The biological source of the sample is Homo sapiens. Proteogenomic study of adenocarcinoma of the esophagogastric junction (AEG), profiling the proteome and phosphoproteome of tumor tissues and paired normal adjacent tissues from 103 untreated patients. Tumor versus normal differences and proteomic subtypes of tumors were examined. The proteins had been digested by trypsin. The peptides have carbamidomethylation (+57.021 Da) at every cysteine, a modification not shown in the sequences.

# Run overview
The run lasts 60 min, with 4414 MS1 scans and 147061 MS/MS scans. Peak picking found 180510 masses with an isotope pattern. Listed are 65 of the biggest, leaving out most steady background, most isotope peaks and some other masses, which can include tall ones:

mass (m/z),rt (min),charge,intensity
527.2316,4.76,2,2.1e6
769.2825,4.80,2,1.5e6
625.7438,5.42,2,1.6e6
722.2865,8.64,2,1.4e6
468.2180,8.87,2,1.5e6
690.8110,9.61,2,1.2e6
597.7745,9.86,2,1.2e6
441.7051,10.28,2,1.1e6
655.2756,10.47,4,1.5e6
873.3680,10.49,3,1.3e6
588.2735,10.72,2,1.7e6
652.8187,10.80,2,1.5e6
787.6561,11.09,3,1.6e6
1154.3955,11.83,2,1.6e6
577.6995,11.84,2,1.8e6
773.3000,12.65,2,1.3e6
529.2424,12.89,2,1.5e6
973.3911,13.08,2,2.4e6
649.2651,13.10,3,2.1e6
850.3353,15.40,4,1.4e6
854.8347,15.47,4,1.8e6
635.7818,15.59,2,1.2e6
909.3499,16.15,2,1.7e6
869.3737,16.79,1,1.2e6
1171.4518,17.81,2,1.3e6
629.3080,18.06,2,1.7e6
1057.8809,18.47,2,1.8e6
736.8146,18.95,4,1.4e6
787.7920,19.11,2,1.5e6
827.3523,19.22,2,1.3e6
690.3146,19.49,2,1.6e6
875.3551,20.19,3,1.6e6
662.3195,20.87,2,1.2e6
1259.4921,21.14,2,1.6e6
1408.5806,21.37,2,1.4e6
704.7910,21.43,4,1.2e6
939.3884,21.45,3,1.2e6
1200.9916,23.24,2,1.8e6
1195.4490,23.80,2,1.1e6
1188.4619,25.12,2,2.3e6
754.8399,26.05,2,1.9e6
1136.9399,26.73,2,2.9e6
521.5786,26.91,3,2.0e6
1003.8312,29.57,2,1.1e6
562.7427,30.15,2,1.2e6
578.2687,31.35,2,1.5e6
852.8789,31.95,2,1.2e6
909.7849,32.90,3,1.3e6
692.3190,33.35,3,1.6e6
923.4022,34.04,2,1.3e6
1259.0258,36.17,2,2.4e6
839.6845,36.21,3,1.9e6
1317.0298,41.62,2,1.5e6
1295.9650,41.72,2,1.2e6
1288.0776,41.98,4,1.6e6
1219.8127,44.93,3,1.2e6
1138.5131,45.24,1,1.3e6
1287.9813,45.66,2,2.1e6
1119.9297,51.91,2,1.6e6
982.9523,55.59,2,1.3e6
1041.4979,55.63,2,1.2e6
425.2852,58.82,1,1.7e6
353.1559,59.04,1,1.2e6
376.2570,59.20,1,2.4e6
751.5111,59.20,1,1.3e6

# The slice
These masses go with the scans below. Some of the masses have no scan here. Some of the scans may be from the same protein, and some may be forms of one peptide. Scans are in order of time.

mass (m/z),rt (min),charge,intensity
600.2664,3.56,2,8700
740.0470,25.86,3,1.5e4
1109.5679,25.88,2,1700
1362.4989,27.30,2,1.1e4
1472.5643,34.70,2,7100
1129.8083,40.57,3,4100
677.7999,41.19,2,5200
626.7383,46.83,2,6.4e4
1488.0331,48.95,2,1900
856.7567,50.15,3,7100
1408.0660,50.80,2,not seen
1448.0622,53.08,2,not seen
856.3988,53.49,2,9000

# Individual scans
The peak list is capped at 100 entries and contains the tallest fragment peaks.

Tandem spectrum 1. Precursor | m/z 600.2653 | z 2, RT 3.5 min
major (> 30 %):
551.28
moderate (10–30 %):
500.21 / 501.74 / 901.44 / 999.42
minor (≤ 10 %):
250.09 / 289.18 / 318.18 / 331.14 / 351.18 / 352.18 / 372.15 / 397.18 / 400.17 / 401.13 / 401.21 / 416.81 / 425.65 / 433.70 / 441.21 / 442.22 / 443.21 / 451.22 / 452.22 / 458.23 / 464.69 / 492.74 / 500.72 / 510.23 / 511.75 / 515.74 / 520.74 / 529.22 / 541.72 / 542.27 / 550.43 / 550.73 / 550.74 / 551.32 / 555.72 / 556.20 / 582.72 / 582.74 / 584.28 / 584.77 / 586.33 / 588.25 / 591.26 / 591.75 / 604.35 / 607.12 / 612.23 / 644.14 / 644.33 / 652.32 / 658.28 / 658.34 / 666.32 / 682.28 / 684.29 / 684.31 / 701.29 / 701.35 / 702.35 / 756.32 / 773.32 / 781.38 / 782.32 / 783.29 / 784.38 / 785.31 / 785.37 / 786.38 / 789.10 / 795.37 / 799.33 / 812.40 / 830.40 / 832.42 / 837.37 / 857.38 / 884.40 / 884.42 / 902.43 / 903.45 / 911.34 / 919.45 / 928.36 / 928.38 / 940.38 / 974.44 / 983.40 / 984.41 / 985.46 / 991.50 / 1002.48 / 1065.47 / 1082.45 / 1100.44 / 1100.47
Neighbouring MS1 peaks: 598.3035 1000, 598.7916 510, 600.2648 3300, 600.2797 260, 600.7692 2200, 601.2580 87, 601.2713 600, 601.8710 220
Annotated peaks:
precursor-H3PO4²⁺ 551.28
y9 999.42
y10-H3PO4²⁺ 501.74
y9-H3PO4 901.44
y9²⁺ 500.21
b7 701.35
y7 799.33
y9-H3PO4²⁺ 451.22
y8-H3PO4 830.40
y6-H3PO4 586.33
y10²⁺ 550.74
y10-H3PO4 1002.48
b8-H3PO4 784.38
y5-H3PO4 458.23
y6 684.31
precursor-H2O²⁺ 591.26
y7²⁺ 400.17
y8 928.38
precursor-NH3²⁺ 591.75
y3 318.18
b7²⁺ 351.18
y10 1100.47
y8²⁺ 464.69
y8-NH3 911.34
b6 644.33
y4-H3PO4 401.21
y5 556.20
y7-NH3 782.32
y10-H2O 1082.45
Best match: VTAEDKGT[Phospho]GNK
Posterior probability: 99%
Lower-ranked matches: none found
From: Endoplasmic reticulum chaperone BiP (HSPA5, P11021)

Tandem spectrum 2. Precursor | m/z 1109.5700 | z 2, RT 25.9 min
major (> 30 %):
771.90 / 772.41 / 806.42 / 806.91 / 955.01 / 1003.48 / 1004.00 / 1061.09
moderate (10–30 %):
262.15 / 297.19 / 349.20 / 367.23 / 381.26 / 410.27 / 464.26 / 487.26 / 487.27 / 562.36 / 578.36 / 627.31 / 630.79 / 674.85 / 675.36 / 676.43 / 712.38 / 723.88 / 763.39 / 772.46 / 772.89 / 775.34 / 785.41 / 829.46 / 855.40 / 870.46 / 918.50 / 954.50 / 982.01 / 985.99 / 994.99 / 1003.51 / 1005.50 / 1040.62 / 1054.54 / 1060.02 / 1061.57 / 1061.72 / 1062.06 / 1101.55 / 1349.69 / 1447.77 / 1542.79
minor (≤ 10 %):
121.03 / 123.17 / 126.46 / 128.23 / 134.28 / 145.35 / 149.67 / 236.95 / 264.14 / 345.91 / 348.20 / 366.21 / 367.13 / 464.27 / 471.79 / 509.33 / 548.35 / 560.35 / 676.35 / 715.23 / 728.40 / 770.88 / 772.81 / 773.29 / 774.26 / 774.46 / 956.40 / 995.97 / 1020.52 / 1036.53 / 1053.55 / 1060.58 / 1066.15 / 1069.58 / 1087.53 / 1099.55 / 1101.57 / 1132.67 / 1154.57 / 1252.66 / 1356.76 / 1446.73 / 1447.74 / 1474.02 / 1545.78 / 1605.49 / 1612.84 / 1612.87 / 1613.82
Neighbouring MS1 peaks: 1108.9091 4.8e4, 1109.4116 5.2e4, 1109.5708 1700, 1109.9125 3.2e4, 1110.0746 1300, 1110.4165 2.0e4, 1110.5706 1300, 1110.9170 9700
Annotated peaks:
y15²⁺+i 772.41
y15²⁺ 771.90
y16-H3PO4²⁺ 806.42
b6-H3PO4 578.36
y15 1542.79
int PAK 297.19
y2 262.15
y5 487.27
y19-NH3²⁺ 994.99
y8 829.46
y19²⁺ 1003.51
y13²⁺ 674.85
b8-H3PO4 772.46
b8 870.46
int IPAK 410.27
y16²⁺ 855.40
y19-H3PO4²⁺ 954.50
y20²⁺ 1060.02
y15-NH3²⁺ 763.39
y10 1053.55
y7 728.40
y11 1154.57
b6 676.35
precursor-H3PO4²⁺ 1060.58
y10-NH3 1036.53
Best match: VIPAKS[Phospho]PPPPTHSTQLGAPSR
Posterior probability: 99%
Lower-ranked matches: none found
From: Myocyte-specific enhancer factor 2D (MEF2D, Q14814)

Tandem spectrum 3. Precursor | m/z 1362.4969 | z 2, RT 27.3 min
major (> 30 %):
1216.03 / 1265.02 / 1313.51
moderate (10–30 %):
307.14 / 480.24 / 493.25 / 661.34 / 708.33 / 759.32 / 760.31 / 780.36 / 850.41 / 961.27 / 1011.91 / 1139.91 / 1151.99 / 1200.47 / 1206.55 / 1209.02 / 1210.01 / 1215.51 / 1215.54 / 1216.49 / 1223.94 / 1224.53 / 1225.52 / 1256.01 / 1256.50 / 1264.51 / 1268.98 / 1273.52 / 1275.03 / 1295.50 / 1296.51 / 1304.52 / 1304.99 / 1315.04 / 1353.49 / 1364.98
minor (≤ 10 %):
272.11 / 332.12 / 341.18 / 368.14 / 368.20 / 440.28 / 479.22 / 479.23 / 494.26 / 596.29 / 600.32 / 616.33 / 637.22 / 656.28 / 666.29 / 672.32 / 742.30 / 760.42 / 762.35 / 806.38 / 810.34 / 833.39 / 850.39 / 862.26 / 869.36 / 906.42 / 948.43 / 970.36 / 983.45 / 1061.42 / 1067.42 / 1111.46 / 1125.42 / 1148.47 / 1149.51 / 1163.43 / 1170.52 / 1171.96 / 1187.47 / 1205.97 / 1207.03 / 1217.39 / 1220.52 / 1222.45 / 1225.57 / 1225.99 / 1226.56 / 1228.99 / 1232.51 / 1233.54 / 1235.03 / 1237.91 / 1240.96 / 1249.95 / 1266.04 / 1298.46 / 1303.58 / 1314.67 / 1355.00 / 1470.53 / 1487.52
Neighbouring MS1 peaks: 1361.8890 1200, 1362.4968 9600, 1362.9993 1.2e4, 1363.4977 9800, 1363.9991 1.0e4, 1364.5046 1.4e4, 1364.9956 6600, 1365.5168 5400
Annotated peaks:
y10 1313.51
y9 1256.50
precursor-NH3²⁺ 1353.49
y10-H2O+i 1296.51
y10-H2O 1295.50
y21²⁺ 1304.52
y10-H3PO4 1215.51
Best match: DNFWEMGDTGPCGPCS[Phospho]EIHYDR with an M+1 precursor
Posterior probability: 25%
Lower-ranked matches: DN[Deamidated]FWEMGDTGPCGPCS[Phospho]EIHYDR 10%; DNFWEMGDTGPCGPCSEIHY[Phospho]DR with an M+1 precursor 10%; other 55%
From: Alanine--tRNA ligase, cytoplasmic (AARS1, P49588), if the peptide is right

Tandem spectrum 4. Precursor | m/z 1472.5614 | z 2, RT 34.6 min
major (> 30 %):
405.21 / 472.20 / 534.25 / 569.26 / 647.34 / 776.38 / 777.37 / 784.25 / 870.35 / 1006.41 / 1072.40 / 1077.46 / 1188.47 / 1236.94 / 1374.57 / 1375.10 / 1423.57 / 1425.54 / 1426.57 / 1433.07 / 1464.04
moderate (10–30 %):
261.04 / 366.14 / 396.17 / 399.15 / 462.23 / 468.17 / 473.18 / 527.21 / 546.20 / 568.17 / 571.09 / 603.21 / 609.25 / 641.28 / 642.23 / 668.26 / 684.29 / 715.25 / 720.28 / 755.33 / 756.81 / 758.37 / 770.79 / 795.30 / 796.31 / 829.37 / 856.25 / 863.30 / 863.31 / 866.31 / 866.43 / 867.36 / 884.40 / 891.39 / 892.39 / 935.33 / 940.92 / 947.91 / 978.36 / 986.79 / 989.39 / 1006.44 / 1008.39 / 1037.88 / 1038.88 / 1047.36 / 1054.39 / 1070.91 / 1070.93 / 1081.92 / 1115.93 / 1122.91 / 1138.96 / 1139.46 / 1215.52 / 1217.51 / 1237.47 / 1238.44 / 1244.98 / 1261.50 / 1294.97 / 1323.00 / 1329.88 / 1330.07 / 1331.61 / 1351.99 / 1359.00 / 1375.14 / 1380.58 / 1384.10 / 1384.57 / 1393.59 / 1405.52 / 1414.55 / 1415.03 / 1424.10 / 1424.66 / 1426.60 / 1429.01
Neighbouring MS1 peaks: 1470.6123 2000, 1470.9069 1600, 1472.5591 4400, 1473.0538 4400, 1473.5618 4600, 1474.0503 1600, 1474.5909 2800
Annotated peaks:
precursor-H3PO4²⁺ 1423.57
y4 534.25
y5 647.34
y6 776.38
b8 870.35
b4 472.20
y3 405.21
y21²⁺ 1236.94
y9 1077.46
precursor-NH3²⁺ 1464.04
b10 1072.40
b5 569.26
b6 684.29
y8 1006.44
y19-H3PO4²⁺ 1081.92
y20-H3PO4²⁺ 1139.46
y13-H3PO4²⁺ 756.81
y8-NH3 989.39
b13 1405.52
int PDAD 399.15
y6-H2O 758.37
int FDAK 462.23
b10-H2O 1054.39
y17²⁺ 1037.88
y22-H3PO4²⁺ 1244.98
y14²⁺ 863.31
y7 891.39
b7 755.33
b18-H3PO4²⁺ 978.36
Best match: VEENPDADSDFDAKS[Phospho]S[Phospho]ADDEIEETR
Posterior probability: 98%
Lower-ranked matches: none found
From: Nuclear speckle splicing regulatory protein 1 (NSRP1, Q9H0G5)

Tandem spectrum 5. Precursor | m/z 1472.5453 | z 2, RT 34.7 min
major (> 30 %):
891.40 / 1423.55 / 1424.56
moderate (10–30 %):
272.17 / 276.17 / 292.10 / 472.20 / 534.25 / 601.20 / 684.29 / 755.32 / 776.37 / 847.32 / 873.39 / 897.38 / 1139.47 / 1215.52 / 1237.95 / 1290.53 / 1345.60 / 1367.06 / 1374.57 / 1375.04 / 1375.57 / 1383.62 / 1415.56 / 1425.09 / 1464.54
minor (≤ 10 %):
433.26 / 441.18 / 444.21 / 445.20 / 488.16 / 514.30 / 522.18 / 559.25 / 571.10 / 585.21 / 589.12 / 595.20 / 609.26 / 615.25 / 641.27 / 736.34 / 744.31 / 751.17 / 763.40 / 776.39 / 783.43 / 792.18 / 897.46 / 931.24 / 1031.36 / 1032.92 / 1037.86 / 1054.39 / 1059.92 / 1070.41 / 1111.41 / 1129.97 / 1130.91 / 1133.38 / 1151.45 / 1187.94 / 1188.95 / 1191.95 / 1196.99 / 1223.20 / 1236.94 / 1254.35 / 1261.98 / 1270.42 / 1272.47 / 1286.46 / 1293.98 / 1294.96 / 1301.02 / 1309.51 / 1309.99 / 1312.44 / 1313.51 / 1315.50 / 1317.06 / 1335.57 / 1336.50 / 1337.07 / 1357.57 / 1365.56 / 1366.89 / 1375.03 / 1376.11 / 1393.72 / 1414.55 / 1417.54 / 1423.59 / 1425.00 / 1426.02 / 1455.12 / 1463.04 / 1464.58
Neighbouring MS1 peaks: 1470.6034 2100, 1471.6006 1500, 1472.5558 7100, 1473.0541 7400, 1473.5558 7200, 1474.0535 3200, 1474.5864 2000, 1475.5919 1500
Same precursor as scan 4 and at about the same time. Shared peaks include scan 4's b4, b6, b7, y4, y6, y7, y17²⁺ and y21²⁺.
Annotated peaks:
precursor-H3PO4²⁺ 1423.55
y7 891.40
b7 755.32
b6 684.29
y6 776.37
b4 472.20
y2 276.17
int PDADSD 601.20
y4 534.25
y7-H2O 873.39
y22²⁺ 1293.98
b24-H3PO4²⁺ 1336.50
y19²⁺ 1130.91
y21²⁺ 1236.94
y17²⁺ 1037.86
a4 444.21
b10-H2O 1054.39
y21-H3PO4²⁺ 1187.94
y23-H3PO4²⁺ 1309.51
y11-H3PO4 1313.51
Best match: VEENPDADSDFDAKS[Phospho]S[Phospho]ADDEIEETR
Posterior probability: 80%
Lower-ranked matches: VEENPDADS[Phospho]DFDAKSS[Phospho]ADDEIEETR 10%; VEENPDADS[Phospho]DFDAKS[Phospho]SADDEIEETR 10%
Localization is not certain.
From: Nuclear speckle splicing regulatory protein 1 (NSRP1, Q9H0G5)

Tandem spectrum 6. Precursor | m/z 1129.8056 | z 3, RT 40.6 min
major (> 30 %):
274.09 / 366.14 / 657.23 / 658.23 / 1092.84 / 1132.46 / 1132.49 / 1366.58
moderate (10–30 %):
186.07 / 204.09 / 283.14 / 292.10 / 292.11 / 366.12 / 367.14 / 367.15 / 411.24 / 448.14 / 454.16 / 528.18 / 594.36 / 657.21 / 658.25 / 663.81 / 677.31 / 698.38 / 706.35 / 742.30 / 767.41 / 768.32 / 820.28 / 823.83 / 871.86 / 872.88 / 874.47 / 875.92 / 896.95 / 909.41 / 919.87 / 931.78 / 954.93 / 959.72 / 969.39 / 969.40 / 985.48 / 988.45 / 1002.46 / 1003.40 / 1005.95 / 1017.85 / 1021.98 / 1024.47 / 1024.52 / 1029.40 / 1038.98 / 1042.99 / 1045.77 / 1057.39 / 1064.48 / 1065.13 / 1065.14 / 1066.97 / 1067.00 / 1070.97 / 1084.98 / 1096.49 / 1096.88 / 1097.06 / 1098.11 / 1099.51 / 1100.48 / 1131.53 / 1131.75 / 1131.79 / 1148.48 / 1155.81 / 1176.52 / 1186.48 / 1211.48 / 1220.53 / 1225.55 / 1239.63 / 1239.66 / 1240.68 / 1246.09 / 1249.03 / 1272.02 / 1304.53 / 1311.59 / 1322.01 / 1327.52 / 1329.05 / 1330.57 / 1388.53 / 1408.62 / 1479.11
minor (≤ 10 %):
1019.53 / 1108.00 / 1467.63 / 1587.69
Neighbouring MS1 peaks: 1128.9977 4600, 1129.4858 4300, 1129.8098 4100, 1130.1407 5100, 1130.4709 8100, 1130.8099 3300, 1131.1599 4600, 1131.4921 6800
Annotated peaks: none
Best match: unidentified

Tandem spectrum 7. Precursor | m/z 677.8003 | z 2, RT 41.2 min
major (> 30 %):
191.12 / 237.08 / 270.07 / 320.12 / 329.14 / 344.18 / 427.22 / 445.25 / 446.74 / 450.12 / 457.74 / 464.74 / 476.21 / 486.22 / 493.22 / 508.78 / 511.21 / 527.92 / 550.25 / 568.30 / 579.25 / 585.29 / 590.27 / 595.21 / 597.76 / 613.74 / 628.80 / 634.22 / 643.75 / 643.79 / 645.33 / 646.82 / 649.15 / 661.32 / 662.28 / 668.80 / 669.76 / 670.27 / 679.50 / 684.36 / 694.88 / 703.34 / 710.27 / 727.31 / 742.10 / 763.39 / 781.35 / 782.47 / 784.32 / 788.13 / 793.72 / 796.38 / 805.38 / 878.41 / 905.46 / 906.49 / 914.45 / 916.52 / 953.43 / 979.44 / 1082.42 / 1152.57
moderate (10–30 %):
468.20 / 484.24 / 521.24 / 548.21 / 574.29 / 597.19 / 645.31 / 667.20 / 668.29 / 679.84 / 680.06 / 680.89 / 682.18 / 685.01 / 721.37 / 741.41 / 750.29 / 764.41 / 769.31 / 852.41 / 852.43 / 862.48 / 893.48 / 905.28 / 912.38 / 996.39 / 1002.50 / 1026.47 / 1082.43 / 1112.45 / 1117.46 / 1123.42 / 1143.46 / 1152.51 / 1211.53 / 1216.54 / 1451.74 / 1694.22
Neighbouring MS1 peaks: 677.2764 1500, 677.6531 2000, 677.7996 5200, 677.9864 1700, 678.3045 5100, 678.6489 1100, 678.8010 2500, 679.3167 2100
Annotated peaks: none
Best match: no peptide assigned

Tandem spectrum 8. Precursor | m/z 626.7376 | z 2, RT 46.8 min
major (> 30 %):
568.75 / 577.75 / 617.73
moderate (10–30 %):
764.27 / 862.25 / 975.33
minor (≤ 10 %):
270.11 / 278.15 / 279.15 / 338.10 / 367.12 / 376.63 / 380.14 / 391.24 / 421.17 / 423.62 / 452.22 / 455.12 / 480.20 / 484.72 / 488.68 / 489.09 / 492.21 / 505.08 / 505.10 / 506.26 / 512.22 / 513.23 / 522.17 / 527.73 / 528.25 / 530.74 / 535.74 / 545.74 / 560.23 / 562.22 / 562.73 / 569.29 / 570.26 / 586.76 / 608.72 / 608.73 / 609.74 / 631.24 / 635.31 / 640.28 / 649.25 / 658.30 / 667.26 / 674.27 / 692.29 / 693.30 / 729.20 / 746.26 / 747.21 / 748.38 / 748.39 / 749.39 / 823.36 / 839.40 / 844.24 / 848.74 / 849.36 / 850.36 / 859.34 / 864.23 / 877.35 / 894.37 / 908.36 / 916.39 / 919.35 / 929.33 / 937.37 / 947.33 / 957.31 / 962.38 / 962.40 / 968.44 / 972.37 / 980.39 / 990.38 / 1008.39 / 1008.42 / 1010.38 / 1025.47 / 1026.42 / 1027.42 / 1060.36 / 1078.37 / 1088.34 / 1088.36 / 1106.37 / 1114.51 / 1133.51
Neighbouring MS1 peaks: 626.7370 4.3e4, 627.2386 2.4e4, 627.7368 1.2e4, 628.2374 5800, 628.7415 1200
Annotated peaks: none
Best match: unknown

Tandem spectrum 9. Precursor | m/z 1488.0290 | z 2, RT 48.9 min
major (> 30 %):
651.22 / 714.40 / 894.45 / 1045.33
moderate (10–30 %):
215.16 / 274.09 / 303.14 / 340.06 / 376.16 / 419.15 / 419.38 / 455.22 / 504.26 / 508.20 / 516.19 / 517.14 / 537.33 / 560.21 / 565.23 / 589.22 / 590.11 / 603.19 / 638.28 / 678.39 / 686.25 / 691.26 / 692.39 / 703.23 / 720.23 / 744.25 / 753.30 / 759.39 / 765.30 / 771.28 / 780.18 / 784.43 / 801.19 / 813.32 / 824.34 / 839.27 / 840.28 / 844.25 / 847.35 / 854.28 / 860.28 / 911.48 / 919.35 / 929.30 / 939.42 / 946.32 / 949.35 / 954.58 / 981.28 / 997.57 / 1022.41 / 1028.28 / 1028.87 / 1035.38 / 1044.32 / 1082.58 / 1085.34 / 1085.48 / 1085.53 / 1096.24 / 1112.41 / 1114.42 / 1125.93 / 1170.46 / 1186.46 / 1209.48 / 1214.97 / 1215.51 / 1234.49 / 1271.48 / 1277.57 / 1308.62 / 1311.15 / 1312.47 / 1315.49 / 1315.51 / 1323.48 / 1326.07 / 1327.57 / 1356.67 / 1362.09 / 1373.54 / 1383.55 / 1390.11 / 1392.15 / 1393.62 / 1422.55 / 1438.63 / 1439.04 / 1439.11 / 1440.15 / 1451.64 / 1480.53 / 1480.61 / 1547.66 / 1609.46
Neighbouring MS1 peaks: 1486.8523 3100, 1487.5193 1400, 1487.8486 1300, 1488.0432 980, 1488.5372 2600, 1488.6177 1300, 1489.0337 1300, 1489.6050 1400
Annotated peaks:
y6 714.40
b6 651.22
y4 504.26
precursor-H3PO4²⁺ 1439.04
b7-H3PO4 720.23
b9-H3PO4 946.32
y8-H3PO4 911.48
b9 1044.32
y17-NH3²⁺ 1022.41
b4 376.16
b7-NH3 801.19
Best match: GFNGCDS[Phospho]PEPDGEDS[Phospho]LEQS[Phospho]PLLEDK
Posterior probability: 60%
Lower-ranked matches: other 40%
From: Myocyte-specific enhancer factor 2D (MEF2D, Q14814), if the peptide is right

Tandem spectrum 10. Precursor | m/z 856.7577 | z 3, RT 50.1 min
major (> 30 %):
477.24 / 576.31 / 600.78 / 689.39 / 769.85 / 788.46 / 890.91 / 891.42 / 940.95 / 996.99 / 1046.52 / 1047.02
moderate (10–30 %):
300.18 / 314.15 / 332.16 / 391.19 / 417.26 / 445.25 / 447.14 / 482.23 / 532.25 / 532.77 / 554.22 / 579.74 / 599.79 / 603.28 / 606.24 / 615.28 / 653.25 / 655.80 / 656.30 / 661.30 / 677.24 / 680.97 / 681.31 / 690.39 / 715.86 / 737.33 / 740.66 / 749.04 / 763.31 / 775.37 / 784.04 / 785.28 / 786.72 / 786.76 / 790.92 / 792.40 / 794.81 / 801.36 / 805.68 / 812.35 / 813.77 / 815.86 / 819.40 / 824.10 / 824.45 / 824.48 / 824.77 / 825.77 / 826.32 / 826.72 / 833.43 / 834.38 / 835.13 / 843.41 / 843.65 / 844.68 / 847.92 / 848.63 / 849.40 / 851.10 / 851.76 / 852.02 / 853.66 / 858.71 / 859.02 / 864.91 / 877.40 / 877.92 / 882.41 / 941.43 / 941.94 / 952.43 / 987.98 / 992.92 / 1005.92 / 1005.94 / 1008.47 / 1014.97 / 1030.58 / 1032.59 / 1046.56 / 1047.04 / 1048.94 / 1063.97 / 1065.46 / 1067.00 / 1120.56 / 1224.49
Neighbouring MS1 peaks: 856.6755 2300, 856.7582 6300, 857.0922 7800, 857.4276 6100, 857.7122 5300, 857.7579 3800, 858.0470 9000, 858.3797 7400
Annotated peaks:
y7 689.39
y8 788.46
y6 576.31
b18²⁺+i 1047.02
b15²⁺ 890.91
b17²⁺ 996.99
b13²⁺ 769.85
y5 477.24
b18²⁺ 1046.52
precursor-H3PO4³⁺ 824.10
precursor-NH3³⁺ 851.10
b17-H2O²⁺ 987.98
b11²⁺+i 656.30
int EDSD 447.14
b15-NH3²⁺ 882.41
b14²⁺ 834.38
y10 1030.58
b11²⁺ 655.80
Best match: VLEDSDLKKS[Phospho]DIDEIVLVGGSTR
Posterior probability: 50%
Lower-ranked matches: VLEDS[Phospho]DLKKSDIDEIVLVGGSTR 40%
Localization is not certain.
From: Endoplasmic reticulum chaperone BiP (HSPA5, P11021)

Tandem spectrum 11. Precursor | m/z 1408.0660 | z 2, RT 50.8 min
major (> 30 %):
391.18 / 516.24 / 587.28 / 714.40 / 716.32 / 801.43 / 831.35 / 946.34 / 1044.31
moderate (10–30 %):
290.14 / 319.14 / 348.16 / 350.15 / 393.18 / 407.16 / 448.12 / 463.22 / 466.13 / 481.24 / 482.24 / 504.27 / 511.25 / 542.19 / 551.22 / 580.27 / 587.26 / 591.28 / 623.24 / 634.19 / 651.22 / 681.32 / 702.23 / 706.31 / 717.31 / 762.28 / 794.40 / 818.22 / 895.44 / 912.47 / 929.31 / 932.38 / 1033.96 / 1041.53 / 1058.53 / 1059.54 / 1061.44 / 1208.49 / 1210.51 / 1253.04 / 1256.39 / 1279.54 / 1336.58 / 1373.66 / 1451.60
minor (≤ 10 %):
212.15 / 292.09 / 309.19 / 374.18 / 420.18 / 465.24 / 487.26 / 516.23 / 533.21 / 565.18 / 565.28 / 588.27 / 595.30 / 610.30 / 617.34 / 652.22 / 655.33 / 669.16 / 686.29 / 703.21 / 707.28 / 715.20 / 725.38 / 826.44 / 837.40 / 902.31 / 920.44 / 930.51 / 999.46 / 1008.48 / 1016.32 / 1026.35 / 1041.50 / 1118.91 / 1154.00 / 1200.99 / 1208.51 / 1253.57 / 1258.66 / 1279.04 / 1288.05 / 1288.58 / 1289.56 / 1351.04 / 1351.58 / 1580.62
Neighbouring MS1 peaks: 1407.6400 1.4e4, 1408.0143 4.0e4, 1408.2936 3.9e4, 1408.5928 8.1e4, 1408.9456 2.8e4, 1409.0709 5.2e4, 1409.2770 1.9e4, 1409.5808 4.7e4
Annotated peaks:
y6 714.40
y7 801.43
y3 391.18
b9 1044.31
b9-H3PO4 946.34
y4 504.27
y8-NH3 912.47
b7 818.22
y9 1058.53
y12 1373.66
b11 1256.39
b6-NH3 634.19
b3 319.14
b6 651.22
y19-H3PO4²⁺ 1033.96
a9 1016.32
y11 1258.66
y5 617.34
y18²⁺ 999.46
y9-NH3 1041.50
Best match: GFNGCDS[Phospho]PEPDGEDSLEQSPLLEDK
Posterior probability: 99%
Lower-ranked matches: none found
From: Myocyte-specific enhancer factor 2D (MEF2D, Q14814)

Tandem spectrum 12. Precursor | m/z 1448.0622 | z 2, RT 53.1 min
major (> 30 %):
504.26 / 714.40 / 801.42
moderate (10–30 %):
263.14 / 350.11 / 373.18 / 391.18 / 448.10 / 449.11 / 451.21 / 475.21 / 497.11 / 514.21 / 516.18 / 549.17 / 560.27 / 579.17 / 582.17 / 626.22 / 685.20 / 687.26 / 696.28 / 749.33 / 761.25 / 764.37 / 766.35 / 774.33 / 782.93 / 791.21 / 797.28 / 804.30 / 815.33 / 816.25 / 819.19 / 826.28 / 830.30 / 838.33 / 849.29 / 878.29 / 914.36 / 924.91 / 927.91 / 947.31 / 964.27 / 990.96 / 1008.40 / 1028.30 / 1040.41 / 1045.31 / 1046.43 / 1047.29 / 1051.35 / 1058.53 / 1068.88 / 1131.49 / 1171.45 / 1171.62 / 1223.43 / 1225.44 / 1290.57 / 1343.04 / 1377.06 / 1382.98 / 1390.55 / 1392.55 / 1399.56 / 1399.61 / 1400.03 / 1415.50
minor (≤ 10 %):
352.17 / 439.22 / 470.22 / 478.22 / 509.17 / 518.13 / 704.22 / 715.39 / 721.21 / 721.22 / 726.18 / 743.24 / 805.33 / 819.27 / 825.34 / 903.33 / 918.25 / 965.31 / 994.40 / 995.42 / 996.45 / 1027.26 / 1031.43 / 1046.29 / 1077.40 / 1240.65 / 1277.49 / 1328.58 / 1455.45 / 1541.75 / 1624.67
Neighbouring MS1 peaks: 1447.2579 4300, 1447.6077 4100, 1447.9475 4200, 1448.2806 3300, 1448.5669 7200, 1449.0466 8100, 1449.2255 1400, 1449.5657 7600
Against scan 11, this peptide measures about 79.99 Da heavier. The peaks in common include that scan's y3, y4, y6, y7 and y9.
Annotated peaks:
y6 714.40
y4 504.26
y7 801.42
y3 391.18
y3-H2O 373.18
y9 1058.53
y20-H2O²⁺ 1171.45
y10 1171.62
y20-H3PO4²⁺ 1131.49
y14-H3PO4 1541.75
y11-H3PO4 1240.65
Best match: GFNGCDS[Phospho]PEPDGEDS[Phospho]LEQSPLLEDK
Posterior probability: 90%
Lower-ranked matches: none found
From: Myocyte-specific enhancer factor 2D (MEF2D, Q14814)

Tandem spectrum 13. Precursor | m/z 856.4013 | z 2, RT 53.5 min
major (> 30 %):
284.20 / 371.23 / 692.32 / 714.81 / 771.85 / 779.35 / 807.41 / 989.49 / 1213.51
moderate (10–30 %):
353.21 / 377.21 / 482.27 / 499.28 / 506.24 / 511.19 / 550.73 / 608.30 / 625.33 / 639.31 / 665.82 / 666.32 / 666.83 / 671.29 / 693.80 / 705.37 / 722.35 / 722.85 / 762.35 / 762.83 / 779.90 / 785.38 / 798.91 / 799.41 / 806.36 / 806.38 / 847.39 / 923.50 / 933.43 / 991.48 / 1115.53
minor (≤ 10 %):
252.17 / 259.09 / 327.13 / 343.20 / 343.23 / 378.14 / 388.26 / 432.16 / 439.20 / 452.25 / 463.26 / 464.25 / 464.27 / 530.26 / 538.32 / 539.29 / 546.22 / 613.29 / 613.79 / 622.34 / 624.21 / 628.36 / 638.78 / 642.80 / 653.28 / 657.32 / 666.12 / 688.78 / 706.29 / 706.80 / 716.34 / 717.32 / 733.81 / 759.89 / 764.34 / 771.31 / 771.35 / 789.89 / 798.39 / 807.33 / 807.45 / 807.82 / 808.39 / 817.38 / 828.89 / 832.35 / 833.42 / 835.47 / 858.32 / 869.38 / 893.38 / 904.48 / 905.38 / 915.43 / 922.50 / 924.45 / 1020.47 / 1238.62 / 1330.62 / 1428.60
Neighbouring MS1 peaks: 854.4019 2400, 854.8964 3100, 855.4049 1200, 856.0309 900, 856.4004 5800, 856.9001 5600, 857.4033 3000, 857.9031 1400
Annotated peaks:
y8 989.49
y6 779.35
y10 1213.51
y5 692.32
b4 371.23
y12²⁺ 714.81
precursor-H3PO4²⁺ 807.41
b3 284.20
y10-H3PO4 1115.53
y3 377.21
y11²⁺ 671.29
y4 506.24
b5 499.28
precursor-H2O²⁺ 847.39
y12-H3PO4²⁺+i 666.32
y12-H3PO4²⁺ 665.82
b9 933.43
b4-H2O 353.21
y13-H2O²⁺ 762.35
b7-H3PO4 625.33
y13-NH3²⁺ 762.83
y13-H3PO4²⁺ 722.35
y12 1428.60
b9-H2O 915.43
int WEET 546.22
b9-H3PO4 835.47
int S[Phospho]PL 378.14
b6-NH3 539.29
b10-H3PO4 922.50
a4 343.23
b7-NH3 706.29
y13²⁺ 771.35
b10 1020.47
y12-H3PO4 1330.62
Best match: GLLSQGS[Phospho]PLSWEETK
Posterior probability: 99%
Lower-ranked matches: none found
From: Glutamate--cysteine ligase catalytic subunit (GCLC, P48506)

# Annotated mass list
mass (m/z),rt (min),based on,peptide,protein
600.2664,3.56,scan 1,VTAEDKGT[Phospho]GNK,HSPA5
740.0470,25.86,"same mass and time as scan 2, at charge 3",VIPAKS[Phospho]PPPPTHSTQLGAPSR,MEF2D
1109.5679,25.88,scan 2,VIPAKS[Phospho]PPPPTHSTQLGAPSR,MEF2D
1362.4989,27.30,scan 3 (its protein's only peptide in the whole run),DNFWEMGDTGPCGPCS[Phospho]EIHYDR with an M+1 precursor (only a guess),"AARS1, if the peptide is right (rests on one peptide)"
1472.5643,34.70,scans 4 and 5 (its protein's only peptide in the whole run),VEENPDADSDFDAKS[Phospho]S[Phospho]ADDEIEETR,NSRP1 (rests on one peptide)
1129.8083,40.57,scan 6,unknown,-
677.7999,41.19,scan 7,unknown,-
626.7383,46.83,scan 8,unknown,-
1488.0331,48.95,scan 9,GFNGCDS[Phospho]PEPDGEDS[Phospho]LEQS[Phospho]PLLEDK (uncertain),"MEF2D, if the peptide is right"
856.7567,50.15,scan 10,VLEDSDLKKS[Phospho]DIDEIVLVGGSTR (site uncertain),HSPA5
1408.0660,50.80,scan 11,GFNGCDS[Phospho]PEPDGEDSLEQSPLLEDK,MEF2D
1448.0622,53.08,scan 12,GFNGCDS[Phospho]PEPDGEDS[Phospho]LEQSPLLEDK,MEF2D
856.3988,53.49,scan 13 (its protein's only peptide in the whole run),GLLSQGS[Phospho]PLSWEETK,GCLC (rests on one peptide)

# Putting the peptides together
- Scans 1 and 10: 2 peptides of Endoplasmic reticulum chaperone BiP (HSPA5, P11021). These scans cover residues 345-367 and 511-521 of its 654 residues.
- Scans 2, 11 and 12: 2 peptides of Myocyte-specific enhancer factor 2D (MEF2D, Q14814). These scans cover residues 92-116 and 246-266 of its 521 residues. Scan 9 may belong here too.